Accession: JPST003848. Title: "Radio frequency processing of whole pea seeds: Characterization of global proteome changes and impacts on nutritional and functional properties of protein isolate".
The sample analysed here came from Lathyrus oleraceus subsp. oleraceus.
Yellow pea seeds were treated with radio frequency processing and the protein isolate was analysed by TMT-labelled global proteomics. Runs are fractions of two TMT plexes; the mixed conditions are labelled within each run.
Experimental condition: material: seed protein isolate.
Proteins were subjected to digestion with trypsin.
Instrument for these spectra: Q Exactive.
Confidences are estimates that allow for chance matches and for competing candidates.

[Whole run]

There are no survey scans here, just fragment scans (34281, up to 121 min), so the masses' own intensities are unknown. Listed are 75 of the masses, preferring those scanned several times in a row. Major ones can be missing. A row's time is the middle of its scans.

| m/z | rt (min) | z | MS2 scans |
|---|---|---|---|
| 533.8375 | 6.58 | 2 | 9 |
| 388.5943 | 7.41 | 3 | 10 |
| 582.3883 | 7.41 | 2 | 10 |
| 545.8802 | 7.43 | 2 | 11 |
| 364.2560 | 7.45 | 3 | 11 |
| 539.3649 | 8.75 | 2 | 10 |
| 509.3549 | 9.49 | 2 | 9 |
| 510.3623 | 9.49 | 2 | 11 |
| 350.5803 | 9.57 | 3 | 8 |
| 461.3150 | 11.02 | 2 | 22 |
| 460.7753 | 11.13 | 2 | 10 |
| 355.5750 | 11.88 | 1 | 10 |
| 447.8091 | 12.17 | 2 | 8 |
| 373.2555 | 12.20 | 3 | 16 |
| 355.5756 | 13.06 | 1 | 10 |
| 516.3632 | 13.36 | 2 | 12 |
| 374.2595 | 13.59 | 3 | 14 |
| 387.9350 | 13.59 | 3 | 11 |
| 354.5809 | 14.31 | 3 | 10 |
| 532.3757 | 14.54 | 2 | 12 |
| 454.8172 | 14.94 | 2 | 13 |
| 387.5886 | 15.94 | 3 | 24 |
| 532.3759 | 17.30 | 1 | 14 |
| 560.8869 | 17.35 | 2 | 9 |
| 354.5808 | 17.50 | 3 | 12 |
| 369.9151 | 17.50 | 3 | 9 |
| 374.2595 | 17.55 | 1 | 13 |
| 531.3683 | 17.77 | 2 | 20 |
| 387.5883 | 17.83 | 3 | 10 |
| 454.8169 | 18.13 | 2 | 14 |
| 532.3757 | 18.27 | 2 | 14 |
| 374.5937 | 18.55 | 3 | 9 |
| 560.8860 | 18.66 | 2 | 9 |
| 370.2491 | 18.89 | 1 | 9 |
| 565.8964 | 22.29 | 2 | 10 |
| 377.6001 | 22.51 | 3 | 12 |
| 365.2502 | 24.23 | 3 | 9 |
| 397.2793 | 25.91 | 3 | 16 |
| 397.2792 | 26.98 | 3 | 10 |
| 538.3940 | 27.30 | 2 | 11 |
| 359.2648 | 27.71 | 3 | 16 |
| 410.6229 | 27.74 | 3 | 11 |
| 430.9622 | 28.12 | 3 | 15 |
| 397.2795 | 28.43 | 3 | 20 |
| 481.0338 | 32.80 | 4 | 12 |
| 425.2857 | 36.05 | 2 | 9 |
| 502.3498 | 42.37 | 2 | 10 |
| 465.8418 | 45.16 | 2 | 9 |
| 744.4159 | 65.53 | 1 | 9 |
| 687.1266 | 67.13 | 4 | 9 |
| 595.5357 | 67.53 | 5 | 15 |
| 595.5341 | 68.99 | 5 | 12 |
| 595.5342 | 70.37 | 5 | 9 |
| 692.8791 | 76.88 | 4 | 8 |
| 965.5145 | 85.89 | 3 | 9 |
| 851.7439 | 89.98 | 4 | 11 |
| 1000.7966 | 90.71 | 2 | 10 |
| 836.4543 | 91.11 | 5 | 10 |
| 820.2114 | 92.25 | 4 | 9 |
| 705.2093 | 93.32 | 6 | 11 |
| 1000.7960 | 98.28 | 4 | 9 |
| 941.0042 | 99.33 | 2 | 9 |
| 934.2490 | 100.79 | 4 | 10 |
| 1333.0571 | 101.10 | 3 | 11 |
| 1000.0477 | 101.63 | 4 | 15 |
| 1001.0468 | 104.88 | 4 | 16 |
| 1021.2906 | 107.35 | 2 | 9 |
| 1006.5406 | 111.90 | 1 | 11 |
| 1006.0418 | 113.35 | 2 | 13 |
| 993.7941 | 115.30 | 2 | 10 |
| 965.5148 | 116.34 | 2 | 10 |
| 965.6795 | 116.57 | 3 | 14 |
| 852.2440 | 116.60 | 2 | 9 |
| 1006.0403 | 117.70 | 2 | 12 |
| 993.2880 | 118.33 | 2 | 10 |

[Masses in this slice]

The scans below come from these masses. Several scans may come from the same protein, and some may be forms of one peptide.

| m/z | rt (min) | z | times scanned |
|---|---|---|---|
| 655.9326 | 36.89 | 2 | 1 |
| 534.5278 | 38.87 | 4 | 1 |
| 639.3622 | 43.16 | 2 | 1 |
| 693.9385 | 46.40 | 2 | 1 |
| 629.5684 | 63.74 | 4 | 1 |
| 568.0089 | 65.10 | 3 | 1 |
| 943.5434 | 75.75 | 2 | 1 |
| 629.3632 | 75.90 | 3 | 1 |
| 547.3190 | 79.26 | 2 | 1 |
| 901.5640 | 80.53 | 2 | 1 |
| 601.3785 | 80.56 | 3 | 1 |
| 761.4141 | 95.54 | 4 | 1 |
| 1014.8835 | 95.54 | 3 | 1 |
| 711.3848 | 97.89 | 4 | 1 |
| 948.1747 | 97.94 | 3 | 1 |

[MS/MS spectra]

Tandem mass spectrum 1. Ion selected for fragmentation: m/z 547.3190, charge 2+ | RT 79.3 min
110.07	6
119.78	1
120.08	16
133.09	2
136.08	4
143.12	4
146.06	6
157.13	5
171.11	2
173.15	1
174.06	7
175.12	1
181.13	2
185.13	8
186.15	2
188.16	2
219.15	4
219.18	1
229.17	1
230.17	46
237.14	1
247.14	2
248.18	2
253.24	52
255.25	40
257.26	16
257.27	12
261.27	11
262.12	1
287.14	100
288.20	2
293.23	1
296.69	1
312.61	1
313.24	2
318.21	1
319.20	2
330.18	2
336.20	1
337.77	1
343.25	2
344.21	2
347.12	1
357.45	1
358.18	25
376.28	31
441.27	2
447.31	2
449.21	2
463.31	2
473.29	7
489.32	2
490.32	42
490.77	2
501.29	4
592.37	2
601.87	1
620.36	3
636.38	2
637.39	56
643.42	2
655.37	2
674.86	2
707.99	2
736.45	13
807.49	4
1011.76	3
Putative peptide: [Acetyl]-MLAVFNK[TMT6plex]
Estimated confidence: confident
From: DUF3700 domain-containing protein (KIW84_063299, A0A9D5A732)
Peak identities:
120.08: immonium F
143.12: internal AV-CO
146.06: a1
157.13: internal LA-CO
171.11: internal AV
174.06: b1
185.13: internal LA
219.15: internal VF-CO
230.17: whole tag
247.14: internal VF
262.12: internal FN
287.14: b2
330.18: a3
358.18: b3
376.28: y1
473.29: y2-NH3
490.32: y2
620.36: y3-NH3
637.39: y3
736.45: y4
807.49: y5

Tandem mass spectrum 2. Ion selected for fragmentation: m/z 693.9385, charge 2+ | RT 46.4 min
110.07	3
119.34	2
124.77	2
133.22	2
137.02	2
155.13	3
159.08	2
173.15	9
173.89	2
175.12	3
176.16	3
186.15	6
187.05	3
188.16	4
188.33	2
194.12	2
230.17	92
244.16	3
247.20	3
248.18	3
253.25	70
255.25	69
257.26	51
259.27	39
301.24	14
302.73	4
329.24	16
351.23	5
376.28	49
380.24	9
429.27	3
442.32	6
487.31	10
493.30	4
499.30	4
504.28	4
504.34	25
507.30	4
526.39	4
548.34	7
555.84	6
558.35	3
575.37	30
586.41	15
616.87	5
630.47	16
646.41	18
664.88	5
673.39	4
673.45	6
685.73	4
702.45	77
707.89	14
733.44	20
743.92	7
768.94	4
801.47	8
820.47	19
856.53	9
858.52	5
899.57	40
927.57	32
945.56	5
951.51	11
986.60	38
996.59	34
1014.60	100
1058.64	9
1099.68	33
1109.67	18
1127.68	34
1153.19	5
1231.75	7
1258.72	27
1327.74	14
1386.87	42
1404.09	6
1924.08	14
Putative peptide: [TMT6plex]-VISGQSPLK[TMT6plex]
Estimated confidence: fairly confident
From: Plastoglobulin-1, chloroplastic (PG1, Q9ZP40)
Peak identities:
230.17: whole tag
301.24: a1
329.24: b1
376.28: y1
442.32: b2
586.41: y3
673.45: y4
801.47: b6
858.52: y6
945.56: y7
1058.64: y8
1386.87: parent
Likely interfering peptide: [TMT6plex]-K[TMT6plex]DGPASLMSSAAQK[TMT6plex], charge 3, m/z 693.40; its peaks: y2 504.34, y3 575.37, y4 646.41, b2 702.45, y5 733.44, y6 820.47, b4 856.53, b5 927.57, y7 951.51, b6 1014.60, b7 1127.68, b8 1258.72

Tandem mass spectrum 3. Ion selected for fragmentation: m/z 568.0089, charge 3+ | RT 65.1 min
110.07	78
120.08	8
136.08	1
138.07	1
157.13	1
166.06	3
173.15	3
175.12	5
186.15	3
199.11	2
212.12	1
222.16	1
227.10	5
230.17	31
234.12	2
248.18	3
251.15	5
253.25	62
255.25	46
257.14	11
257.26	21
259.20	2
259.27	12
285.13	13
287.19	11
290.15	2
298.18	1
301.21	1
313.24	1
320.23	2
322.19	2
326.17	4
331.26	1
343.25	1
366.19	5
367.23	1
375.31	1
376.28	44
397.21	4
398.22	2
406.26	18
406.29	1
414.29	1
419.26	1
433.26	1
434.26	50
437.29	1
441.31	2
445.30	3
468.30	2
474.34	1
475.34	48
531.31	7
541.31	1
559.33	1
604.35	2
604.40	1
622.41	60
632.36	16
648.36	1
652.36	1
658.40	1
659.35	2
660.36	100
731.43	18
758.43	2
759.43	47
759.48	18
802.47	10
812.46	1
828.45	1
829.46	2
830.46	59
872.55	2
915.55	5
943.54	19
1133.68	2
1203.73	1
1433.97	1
Putative peptide: [TMT6plex]-GFPEVALHFVK[TMT6plex]
Estimated confidence: confident
From: Coatomer subunit alpha (KIW84_064712, A0A9D4WCI4)
Peak identities:
110.07: immonium H
120.08: immonium F
199.11: internal PE-CO
227.10: internal PE
230.17: whole tag
251.15: internal LH
257.14: internal HF-CO
259.20: a1
285.13: internal HF
287.19: b1
322.19: internal ALH
326.17: internal PEV
376.28: y1
397.21: internal PEVA
398.22: internal LHF
406.26: a2
434.26: b2
475.34: y2
531.31: b3
604.40: y3-H2O
622.41: y3
632.36: a4
660.36: b4
731.43: a5
759.43: b5
759.48: y4
802.47: a6
812.46: b6-H2O
830.46: b6
872.55: y5
915.55: a7
943.54: b7

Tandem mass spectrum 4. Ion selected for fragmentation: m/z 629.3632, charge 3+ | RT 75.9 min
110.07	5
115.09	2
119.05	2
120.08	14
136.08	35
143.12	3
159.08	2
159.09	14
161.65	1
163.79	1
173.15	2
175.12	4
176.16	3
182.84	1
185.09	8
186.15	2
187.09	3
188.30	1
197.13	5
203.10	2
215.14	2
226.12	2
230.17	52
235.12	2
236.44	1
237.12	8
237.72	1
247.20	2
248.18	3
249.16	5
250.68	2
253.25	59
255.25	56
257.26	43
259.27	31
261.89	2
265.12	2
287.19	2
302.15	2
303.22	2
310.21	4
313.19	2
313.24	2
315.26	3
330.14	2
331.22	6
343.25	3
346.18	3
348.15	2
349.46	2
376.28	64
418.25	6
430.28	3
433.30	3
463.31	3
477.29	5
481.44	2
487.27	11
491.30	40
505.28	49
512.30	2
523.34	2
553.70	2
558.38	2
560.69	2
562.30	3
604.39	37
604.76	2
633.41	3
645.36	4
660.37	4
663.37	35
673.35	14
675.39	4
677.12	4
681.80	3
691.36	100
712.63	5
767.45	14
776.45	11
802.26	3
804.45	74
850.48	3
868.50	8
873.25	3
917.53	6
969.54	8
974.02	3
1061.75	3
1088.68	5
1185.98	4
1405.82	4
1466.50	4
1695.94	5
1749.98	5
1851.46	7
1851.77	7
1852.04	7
Putative peptide: [TMT6plex]-TSSWLITTYLDK[TMT6plex]
Estimated confidence: confident
From: Plastoglobulin-1, chloroplastic (PG1, Q9ZP40)
Peak identities:
136.08: immonium Y
159.09: immonium W
185.09: internal TT-H2O
197.13: internal IT-H2O
203.10: internal TT
215.14: internal IT
230.17: whole tag
237.12: internal TY-CO
265.12: internal TY
303.22: a1
331.22: b1
376.28: y1
418.25: b2
477.29: a3
487.27: b3-H2O
491.30: y2
505.28: b3
604.39: y3
663.37: a4
673.35: b4-H2O
691.36: b4
767.45: y4
776.45: a5
804.45: b5
850.48: y5-H2O
868.50: y5
917.53: b6
969.54: y6

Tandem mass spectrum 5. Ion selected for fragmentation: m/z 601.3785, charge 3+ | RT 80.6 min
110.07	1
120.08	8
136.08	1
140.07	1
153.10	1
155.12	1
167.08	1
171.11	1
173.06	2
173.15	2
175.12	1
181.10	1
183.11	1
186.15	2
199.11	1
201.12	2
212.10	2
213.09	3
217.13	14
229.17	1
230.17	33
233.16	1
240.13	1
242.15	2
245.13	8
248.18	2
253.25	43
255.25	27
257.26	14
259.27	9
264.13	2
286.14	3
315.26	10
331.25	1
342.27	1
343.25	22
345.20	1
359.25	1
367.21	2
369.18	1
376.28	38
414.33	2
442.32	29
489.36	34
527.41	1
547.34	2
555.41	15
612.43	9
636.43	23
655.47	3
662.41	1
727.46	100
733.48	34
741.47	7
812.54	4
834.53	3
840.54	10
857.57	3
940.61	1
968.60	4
Putative peptide: [TMT6plex]-IVLGDLQTPFIK[TMT6plex]
Estimated confidence: confident
From: Coatomer subunit alpha (KIW84_064712, A0A9D4WCI4)
Peak identities:
120.08: immonium F
171.11: internal LG
173.06: internal GD
181.10: internal TP-H2O
199.11: internal TP
217.13: internal PF-CO
230.17: whole tag
242.15: internal LQ
245.13: internal PF
286.14: internal LGD
315.26: a1
343.25: b1
359.25: y1-NH3
376.28: y1
414.33: a2
442.32: b2
489.36: y2
527.41: a3
555.41: b3
612.43: b4
636.43: y3
727.46: b5
733.48: y4
812.54: a6
834.53: y5
840.54: b6
940.61: a7
968.60: b7

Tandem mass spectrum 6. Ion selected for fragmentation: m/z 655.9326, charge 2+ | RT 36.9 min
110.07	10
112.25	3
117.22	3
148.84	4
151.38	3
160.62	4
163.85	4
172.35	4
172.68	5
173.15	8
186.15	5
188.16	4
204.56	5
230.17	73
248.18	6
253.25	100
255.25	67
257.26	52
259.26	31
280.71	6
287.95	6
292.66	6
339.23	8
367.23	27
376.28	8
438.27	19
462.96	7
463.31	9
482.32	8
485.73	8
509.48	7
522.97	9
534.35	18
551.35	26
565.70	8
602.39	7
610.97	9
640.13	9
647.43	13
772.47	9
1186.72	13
Putative peptide: [TMT6plex]-HAIIIASK[TMT6plex]
Estimated confidence: confident
From: Coatomer subunit alpha (KIW84_064712, A0A9D4WCI4)
Peak identities:
110.07: immonium H
230.17: whole tag
339.23: a1
367.23: b1
376.28: y1
438.27: b2
463.31: y2
534.35: y3
551.35: b3
647.43: y4

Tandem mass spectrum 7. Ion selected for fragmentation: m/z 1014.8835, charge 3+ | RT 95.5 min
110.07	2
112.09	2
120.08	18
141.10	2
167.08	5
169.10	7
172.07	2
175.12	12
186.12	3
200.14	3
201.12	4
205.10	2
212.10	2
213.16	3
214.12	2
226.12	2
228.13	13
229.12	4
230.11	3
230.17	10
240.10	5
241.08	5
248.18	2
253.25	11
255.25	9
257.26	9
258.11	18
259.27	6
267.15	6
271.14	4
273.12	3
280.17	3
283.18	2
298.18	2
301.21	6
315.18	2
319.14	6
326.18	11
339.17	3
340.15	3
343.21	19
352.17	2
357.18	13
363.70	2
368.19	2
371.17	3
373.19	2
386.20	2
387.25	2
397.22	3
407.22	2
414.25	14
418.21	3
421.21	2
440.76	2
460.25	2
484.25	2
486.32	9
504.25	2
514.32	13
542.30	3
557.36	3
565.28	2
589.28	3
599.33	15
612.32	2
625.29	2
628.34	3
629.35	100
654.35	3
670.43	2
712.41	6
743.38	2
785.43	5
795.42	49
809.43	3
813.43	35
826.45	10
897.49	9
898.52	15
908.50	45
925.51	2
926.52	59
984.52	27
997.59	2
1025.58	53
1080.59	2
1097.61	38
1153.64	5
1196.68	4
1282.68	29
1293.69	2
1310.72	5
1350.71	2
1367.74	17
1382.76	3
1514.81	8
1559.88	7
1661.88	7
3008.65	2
Putative peptide: [TMT6plex]-ANVDPSLVQEVFFGNVLSANLGQAPAR
Estimated confidence: confident
From: Uncharacterized protein (KIW84_040073, A0A9D5AMH6)
Peak identities:
112.09: immonium R-NH3
120.08: immonium F
141.10: internal AP-CO
169.10: internal AP
172.07: internal GN
175.12: y1
186.12: internal NV-CO
200.14: internal VQ-CO
201.12: internal SL
205.10: internal FG
213.16: internal LV
214.12: internal NV
228.13: internal VQ
230.11: internal QE-CO
230.17: whole tag
240.10: internal QE-H2O
258.11: internal QE
271.14: internal GNV
273.12: internal SAN
280.17: internal PSL-H2O
298.18: internal PSL
301.21: b1
319.14: internal FGN
326.18: y3-NH3
339.17: internal VQE-H2O
343.21: y3
352.17: internal FFG
357.18: internal VQE
368.19: internal QAPA
386.20: internal LSAN
387.25: a2
397.22: y4-NH3
414.25: y4
418.21: internal FGNV
484.25: y10-NH3(2+)
486.32: a3
504.25: internal QEVF
514.32: b3
542.30: y5
599.33: y6
612.32: b4-NH3
629.35: b4
654.35: internal PSLVQE
712.41: y7
785.43: a6
795.42: b6-H2O
809.43: y8-NH3
813.43: b6
826.45: y8
897.49: y9
898.52: a7
908.50: b7-H2O
926.52: b7
984.52: y10
997.59: a8
1025.58: b8
1080.59: y11-NH3
1097.61: y11
1153.64: b9
1196.68: y12
1282.68: b10
1293.69: y13-NH3
1310.72: y13
1350.71: y14-NH3
1367.74: y14
1514.81: y15
1661.88: y16

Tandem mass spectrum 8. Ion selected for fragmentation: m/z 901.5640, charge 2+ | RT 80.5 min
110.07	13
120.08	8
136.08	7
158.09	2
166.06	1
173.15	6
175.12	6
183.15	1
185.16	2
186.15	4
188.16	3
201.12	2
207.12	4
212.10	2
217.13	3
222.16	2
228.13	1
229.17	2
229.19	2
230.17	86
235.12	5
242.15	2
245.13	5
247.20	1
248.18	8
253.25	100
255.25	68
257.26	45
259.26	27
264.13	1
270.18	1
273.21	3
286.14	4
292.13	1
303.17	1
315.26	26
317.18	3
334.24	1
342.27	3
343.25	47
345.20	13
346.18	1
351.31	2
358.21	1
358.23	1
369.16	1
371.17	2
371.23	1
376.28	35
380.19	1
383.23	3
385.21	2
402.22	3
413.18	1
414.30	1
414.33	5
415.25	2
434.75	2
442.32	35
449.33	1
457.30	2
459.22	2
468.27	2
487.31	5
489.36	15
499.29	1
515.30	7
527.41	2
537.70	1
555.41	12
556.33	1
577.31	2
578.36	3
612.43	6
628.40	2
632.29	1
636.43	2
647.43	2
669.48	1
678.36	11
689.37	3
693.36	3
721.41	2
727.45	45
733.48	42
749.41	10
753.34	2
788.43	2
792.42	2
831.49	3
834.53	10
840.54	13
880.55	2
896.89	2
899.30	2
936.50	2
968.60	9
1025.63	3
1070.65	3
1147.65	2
The same neutral mass as scan 5, in a different charge state and at about the same time. Shared peaks include scan 5's b5, b6, b7, y1, y2, y3, y4 and y5.
Putative peptide: [TMT6plex]-IVLGDLQTPFIK[TMT6plex]
Estimated confidence: confident
From: Coatomer subunit alpha (KIW84_064712, A0A9D4WCI4)
Peak identities:
120.08: immonium F
230.17: whole tag
270.18: internal VLG
286.14: internal LGD
315.26: a1
343.25: b1
346.18: internal TPF
358.21: internal PFI
376.28: y1
385.21: internal VLGD
414.33: a2
442.32: b2
489.36: y2
527.41: a3
555.41: b3
612.43: b4
636.43: y3
727.45: b5
733.48: y4
834.53: y5
840.54: b6
968.60: b7

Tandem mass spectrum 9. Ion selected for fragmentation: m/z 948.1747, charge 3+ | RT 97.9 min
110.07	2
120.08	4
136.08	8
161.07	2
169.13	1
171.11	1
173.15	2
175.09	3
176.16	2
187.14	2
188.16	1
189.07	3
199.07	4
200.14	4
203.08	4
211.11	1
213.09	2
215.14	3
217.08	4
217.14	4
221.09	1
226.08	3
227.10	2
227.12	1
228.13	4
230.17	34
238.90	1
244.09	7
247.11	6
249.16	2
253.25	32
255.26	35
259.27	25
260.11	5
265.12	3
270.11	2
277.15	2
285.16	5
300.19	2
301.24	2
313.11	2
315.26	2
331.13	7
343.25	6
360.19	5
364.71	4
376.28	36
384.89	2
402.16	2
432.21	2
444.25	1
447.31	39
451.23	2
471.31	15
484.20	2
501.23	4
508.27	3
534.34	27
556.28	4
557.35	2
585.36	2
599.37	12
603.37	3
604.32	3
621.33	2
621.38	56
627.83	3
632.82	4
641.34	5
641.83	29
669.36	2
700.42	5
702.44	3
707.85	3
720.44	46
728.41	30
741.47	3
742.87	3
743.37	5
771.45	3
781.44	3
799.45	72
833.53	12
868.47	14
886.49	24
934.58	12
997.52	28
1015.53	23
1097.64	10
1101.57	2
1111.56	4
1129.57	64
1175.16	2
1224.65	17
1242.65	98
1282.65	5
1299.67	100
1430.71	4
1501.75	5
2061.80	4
Putative peptide: [TMT6plex]-LQQEASENLGMAMIYTLVSSAK[TMT6plex]
Estimated confidence: confident
From: RWD domain-containing protein (KIW84_045942, A0A9D4XJW4)
Peak identities:
136.08: immonium Y
161.07: internal GM-CO
171.11: internal LG
175.09: internal MA-CO
187.14: internal TL-CO
189.07: internal GM
199.07: internal SE-H2O
200.14: internal NL-CO
203.08: internal MA
215.14: internal TL
217.08: internal SE
226.08: internal EN-H2O
228.13: internal NL
230.17: whole tag
244.09: internal EN
247.11: internal YT-H2O
249.16: internal IY-CO
260.11: internal GMA
265.12: internal YT
277.15: internal IY
285.16: internal NLG
300.19: internal LVS
313.11: internal SEN-H2O
315.26: a1
331.13: internal SEN
343.25: b1
376.28: y1
402.16: internal ASEN
447.31: y2
471.31: b2
534.34: y3
599.37: b3
603.37: y4-H2O
621.38: y4
700.42: a4
702.44: y5-H2O
720.44: y5
728.41: b4
771.45: a5
781.44: b5-H2O
799.45: b5
833.53: y6
868.47: b6-H2O
886.49: b6
934.58: y7
997.52: b7-H2O
1015.53: b7
1097.64: y8
1101.57: a8
1111.56: b8-H2O
1129.57: b8
1224.65: b9-H2O
1242.65: b9
1282.65: b10-NH3
1299.67: b10
1430.71: b11
1501.75: b12

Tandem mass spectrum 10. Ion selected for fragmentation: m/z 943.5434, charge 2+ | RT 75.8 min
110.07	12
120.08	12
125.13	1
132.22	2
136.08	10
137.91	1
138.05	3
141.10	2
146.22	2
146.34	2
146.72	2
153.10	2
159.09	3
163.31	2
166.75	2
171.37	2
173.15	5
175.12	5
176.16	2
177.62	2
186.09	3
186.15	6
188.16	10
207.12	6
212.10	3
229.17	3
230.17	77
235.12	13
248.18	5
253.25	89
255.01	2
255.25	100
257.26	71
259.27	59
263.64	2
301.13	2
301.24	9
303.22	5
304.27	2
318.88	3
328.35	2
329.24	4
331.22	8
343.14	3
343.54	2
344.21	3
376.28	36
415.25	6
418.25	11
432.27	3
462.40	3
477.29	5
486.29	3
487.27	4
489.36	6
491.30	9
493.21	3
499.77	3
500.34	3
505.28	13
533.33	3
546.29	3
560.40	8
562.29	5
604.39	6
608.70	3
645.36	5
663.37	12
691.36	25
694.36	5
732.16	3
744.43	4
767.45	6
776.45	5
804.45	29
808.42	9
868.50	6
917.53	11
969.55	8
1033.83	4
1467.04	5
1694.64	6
Same neutral mass as scan 4, at another charge and at about the same time. Recurring here: scan 4's b5, b6, y1, y2, y3, y4, y5 and y6.
Putative peptide: [TMT6plex]-TSSWLITTYLDK[TMT6plex]
Estimated confidence: confident
From: Plastoglobulin-1, chloroplastic (PG1, Q9ZP40)
Peak identities:
136.08: immonium Y
159.09: immonium W
230.17: whole tag
303.22: a1
331.22: b1
376.28: y1
418.25: b2
477.29: a3
487.27: b3-H2O
491.30: y2
505.28: b3
604.39: y3
663.37: a4
691.36: b4
767.45: y4
776.45: a5
804.45: b5
868.50: y5
917.53: b6
969.55: y6

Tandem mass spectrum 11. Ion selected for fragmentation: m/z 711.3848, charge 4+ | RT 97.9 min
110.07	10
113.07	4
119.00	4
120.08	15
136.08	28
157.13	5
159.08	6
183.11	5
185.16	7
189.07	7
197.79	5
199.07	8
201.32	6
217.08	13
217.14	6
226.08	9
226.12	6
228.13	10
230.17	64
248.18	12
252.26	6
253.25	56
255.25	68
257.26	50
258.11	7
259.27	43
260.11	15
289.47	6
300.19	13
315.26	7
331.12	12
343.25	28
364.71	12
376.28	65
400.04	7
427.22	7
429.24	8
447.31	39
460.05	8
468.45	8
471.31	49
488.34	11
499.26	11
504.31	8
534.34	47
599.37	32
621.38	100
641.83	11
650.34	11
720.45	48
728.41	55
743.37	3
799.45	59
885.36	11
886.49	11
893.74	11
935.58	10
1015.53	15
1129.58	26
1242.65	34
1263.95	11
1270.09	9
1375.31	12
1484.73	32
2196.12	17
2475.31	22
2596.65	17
The same neutral mass as scan 9, at another charge and at about the same time. The peaks in common include scan 9's b5, b7, b9, y1, y2, y3, y4 and y5.
Putative peptide: [TMT6plex]-LQQEASENLGMAMIYTLVSSAK[TMT6plex]
Estimated confidence: confident
From: RWD domain-containing protein (KIW84_045942, A0A9D4XJW4)
Peak identities:
136.08: immonium Y
159.08: internal AS
189.07: internal GM
199.07: internal SE-H2O
217.08: internal SE
228.13: internal NL
230.17: whole tag
258.11: internal QE
260.11: internal GMA
300.19: internal LVS
315.26: a1
331.12: internal SEN
343.25: b1
376.28: y1
447.31: y2
471.31: b2
534.34: y3
599.37: b3
621.38: y4
720.45: y5
728.41: b4
799.45: b5
1015.53: b7
1242.65: b9
1484.73: b12-NH3

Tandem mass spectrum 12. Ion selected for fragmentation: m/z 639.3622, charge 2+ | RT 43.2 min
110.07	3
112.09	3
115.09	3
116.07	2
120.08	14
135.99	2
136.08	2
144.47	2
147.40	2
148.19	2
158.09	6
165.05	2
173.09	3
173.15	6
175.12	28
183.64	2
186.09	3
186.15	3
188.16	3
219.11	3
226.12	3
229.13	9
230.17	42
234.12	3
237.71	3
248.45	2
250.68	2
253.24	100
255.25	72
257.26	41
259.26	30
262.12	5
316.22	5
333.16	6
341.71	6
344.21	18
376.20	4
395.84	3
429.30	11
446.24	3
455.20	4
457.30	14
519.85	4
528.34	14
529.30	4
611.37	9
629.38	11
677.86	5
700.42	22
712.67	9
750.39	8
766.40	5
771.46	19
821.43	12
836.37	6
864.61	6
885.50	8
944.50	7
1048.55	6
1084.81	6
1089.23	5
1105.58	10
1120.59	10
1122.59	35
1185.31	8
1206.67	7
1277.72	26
Putative peptide: [TMT6plex]-NLATAANFAR
Estimated confidence: confident
From: Coatomer subunit alpha (KIW84_064712, A0A9D4WCI4)
Peak identities:
112.09: immonium R-NH3
120.08: immonium F
158.09: y1-NH3
175.12: y1
229.13: y2-NH3
230.17: whole tag
316.22: a1
333.16: internal ANF
344.21: b1
376.20: y3-NH3
429.30: a2
457.30: b2
528.34: b3
611.37: b4-H2O
629.38: b4
700.42: b5
750.39: y7
771.46: b6
821.43: y8
885.50: b7
1277.72: parent

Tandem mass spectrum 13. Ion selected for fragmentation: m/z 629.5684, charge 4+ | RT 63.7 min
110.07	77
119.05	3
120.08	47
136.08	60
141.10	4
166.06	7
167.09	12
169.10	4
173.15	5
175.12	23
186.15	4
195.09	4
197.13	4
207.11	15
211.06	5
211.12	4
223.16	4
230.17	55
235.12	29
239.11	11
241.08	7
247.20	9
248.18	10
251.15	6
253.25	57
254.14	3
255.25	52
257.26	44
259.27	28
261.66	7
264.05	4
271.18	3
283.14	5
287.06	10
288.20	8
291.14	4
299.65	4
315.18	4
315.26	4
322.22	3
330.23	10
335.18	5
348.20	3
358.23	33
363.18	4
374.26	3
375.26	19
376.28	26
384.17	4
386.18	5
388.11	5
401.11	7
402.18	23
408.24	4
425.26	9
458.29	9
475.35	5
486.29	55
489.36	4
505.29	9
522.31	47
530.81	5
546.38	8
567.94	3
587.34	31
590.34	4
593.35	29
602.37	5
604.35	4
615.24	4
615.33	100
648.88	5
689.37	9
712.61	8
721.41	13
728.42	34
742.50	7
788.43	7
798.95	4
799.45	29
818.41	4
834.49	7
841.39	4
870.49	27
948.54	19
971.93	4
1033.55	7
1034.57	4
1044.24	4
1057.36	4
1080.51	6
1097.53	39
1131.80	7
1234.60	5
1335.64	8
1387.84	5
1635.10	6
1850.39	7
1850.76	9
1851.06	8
Putative peptide: [+229.1629]-QQELAAYFTHC[+45.9877]NLQAPHLR
Estimated confidence: fairly confident
From: Coatomer subunit alpha (KIW84_064712, A0A9D4WCI4)
Peak identities:
110.07: immonium H
120.08: immonium F
136.08: immonium Y
141.10: internal AP-CO
169.10: internal AP
175.12: y1
211.12: internal TH-CO
223.16: internal HL-CO
230.17: whole tag
235.12: internal PH
239.11: internal TH
251.15: internal HL
261.66: y4(2+)
264.05: internal C[+45.9877]N
271.18: y2-NH3
287.06: internal HC[+45.9877]
288.20: y2
330.23: a1
348.20: internal PHL
358.23: b1
386.18: internal FTH
388.11: internal THC[+45.9877]
401.11: internal HC[+45.9877]N
408.24: y3-NH3
425.26: y3
458.29: a2
486.29: b2
505.29: y4-NH3
522.31: y4
587.34: a3
593.35: y5
615.33: b3
721.41: y6
728.42: b4
799.45: b5
834.49: y7
841.39: b12(2+)
870.49: b6
948.54: y8
1033.55: b7
1080.51: y9-NH3
1097.53: y9
1234.60: y10
1335.64: y11

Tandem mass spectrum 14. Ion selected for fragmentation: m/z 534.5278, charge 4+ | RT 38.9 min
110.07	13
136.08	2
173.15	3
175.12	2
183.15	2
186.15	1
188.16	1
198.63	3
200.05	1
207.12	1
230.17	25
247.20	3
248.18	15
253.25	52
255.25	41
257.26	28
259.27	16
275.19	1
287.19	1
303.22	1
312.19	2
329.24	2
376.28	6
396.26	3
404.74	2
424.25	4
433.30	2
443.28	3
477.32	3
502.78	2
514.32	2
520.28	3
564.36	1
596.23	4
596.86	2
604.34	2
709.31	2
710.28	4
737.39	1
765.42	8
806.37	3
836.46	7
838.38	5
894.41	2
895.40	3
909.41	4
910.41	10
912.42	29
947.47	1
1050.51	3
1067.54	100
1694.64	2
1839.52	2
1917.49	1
Putative peptide: [+229.1629]-VNAHGGAVSLGHPLGC[+45.9877]SGAR
Estimated confidence: fairly confident
From: Uncharacterized protein (KIW84_040073, A0A9D5AMH6)
Peak identities:
110.07: immonium H
175.12: y1
230.17: whole tag
329.24: b1
443.28: b2
502.78: b9-H2O(2+)
514.32: b3
596.23: y6
709.31: y7
765.42: b6
806.37: y8
836.46: b7

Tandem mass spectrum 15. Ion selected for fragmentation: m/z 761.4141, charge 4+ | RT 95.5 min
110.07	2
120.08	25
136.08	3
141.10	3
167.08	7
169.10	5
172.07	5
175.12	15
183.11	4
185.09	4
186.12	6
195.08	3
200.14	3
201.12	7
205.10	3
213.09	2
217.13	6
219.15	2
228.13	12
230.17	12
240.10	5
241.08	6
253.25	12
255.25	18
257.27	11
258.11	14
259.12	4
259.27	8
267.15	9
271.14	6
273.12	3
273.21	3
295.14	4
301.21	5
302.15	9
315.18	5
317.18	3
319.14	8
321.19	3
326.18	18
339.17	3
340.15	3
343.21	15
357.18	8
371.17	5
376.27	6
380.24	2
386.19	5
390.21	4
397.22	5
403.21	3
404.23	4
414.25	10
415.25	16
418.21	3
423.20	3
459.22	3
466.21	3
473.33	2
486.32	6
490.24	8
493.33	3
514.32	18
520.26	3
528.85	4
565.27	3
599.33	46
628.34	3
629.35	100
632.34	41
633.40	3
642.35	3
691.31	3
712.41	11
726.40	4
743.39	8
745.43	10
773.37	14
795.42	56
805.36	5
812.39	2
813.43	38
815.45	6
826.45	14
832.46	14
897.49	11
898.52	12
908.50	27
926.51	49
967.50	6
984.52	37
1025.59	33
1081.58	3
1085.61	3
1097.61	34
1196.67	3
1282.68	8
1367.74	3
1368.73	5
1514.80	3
The same neutral mass as scan 7, at another charge and at about the same time. The peaks in common include that scan's y7, y8, y9, y10, y11, y12, y14 and y15.
Putative peptide: [TMT6plex]-ANVDPSLVQEVFFGNVLSANLGQAPAR
Estimated confidence: confident
From: Uncharacterized protein (KIW84_040073, A0A9D5AMH6)
Peak identities:
120.08: immonium F
141.10: internal AP-CO
167.08: internal PS-H2O
169.10: internal AP
172.07: internal GN
175.12: y1
183.11: internal SL-H2O
185.09: internal PS
200.14: internal VQ-CO
201.12: internal SL
205.10: internal FG
213.09: internal DP
228.13: internal VQ
230.17: whole tag
240.10: internal QE-H2O
258.11: internal QE
267.15: internal FF-CO
271.14: internal GNV
273.12: internal SAN
273.21: a1
295.14: internal FF
301.21: b1
319.14: internal FGN
326.18: y3-NH3
339.17: internal VQE-H2O
343.21: y3
357.18: internal VQE
397.22: y4-NH3
414.25: y4
415.25: b2
418.21: internal FGNV
466.21: internal FFGN
486.32: a3
514.32: b3
599.33: y6
629.35: b4
712.41: y7
726.40: b5
795.42: b6-H2O
813.43: b6
826.45: y8
897.49: y9
898.52: a7
908.50: b7-H2O
926.51: b7
967.50: y10-NH3
984.52: y10
1025.59: b8
1097.61: y11
1196.67: y12
1282.68: b10
1367.74: y14
1514.80: y15

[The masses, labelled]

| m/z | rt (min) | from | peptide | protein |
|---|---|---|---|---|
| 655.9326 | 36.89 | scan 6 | [TMT6plex]-HAIIIASK[TMT6plex] | Coatomer subunit alpha (A0A9D4WCI4) |
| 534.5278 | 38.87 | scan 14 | [+229.1629]-VNAHGGAVSLGHPLGC[+45.9877]SGAR | Uncharacterized protein (A0A9D5AMH6) |
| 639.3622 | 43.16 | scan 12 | [TMT6plex]-NLATAANFAR | Coatomer subunit alpha (A0A9D4WCI4) |
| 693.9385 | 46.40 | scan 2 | [TMT6plex]-VISGQSPLK[TMT6plex] | PG1 |
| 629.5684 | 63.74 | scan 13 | [+229.1629]-QQELAAYFTHC[+45.9877]NLQAPHLR | Coatomer subunit alpha (A0A9D4WCI4) |
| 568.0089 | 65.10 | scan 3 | [TMT6plex]-GFPEVALHFVK[TMT6plex] | Coatomer subunit alpha (A0A9D4WCI4) |
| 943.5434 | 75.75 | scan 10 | [TMT6plex]-TSSWLITTYLDK[TMT6plex] | PG1 |
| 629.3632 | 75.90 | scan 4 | [TMT6plex]-TSSWLITTYLDK[TMT6plex] | PG1 |
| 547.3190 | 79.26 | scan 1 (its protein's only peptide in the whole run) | [Acetyl]-MLAVFNK[TMT6plex] | DUF3700 domain-containing protein (A0A9D5A732) (rests on one peptide) |
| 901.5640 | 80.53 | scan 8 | [TMT6plex]-IVLGDLQTPFIK[TMT6plex] | Coatomer subunit alpha (A0A9D4WCI4) |
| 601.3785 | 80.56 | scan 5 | [TMT6plex]-IVLGDLQTPFIK[TMT6plex] | Coatomer subunit alpha (A0A9D4WCI4) |
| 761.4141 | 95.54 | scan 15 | [TMT6plex]-ANVDPSLVQEVFFGNVLSANLGQAPAR | Uncharacterized protein (A0A9D5AMH6) |
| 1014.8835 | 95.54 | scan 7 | [TMT6plex]-ANVDPSLVQEVFFGNVLSANLGQAPAR | Uncharacterized protein (A0A9D5AMH6) |
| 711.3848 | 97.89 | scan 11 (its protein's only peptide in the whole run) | [TMT6plex]-LQQEASENLGMAMIYTLVSSAK[TMT6plex] | RWD domain-containing protein (A0A9D4XJW4) (rests on one peptide) |
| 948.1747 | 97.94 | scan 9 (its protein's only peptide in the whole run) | [TMT6plex]-LQQEASENLGMAMIYTLVSSAK[TMT6plex] | RWD domain-containing protein (A0A9D4XJW4) (rests on one peptide) |

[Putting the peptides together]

- Scans 2, 4 and 10: 2 peptides of Plastoglobulin-1, chloroplastic (PG1, Q9ZP40). These scans cover residues 307-315 and 323-334 of its 358 residues.
- Scans 3, 5, 6, 8, 12 and 13: 5 peptides of Coatomer subunit alpha (KIW84_064712, A0A9D4WCI4). These scans cover residues 482-493, 510-517, 634-644, 1077-1095 and 1110-1119 of its 1218 residues.
- Scans 7, 14 and 15: 2 peptides of Uncharacterized protein (KIW84_040073, A0A9D5AMH6). These scans cover residues 45-71 and 343-362 of its 408 residues.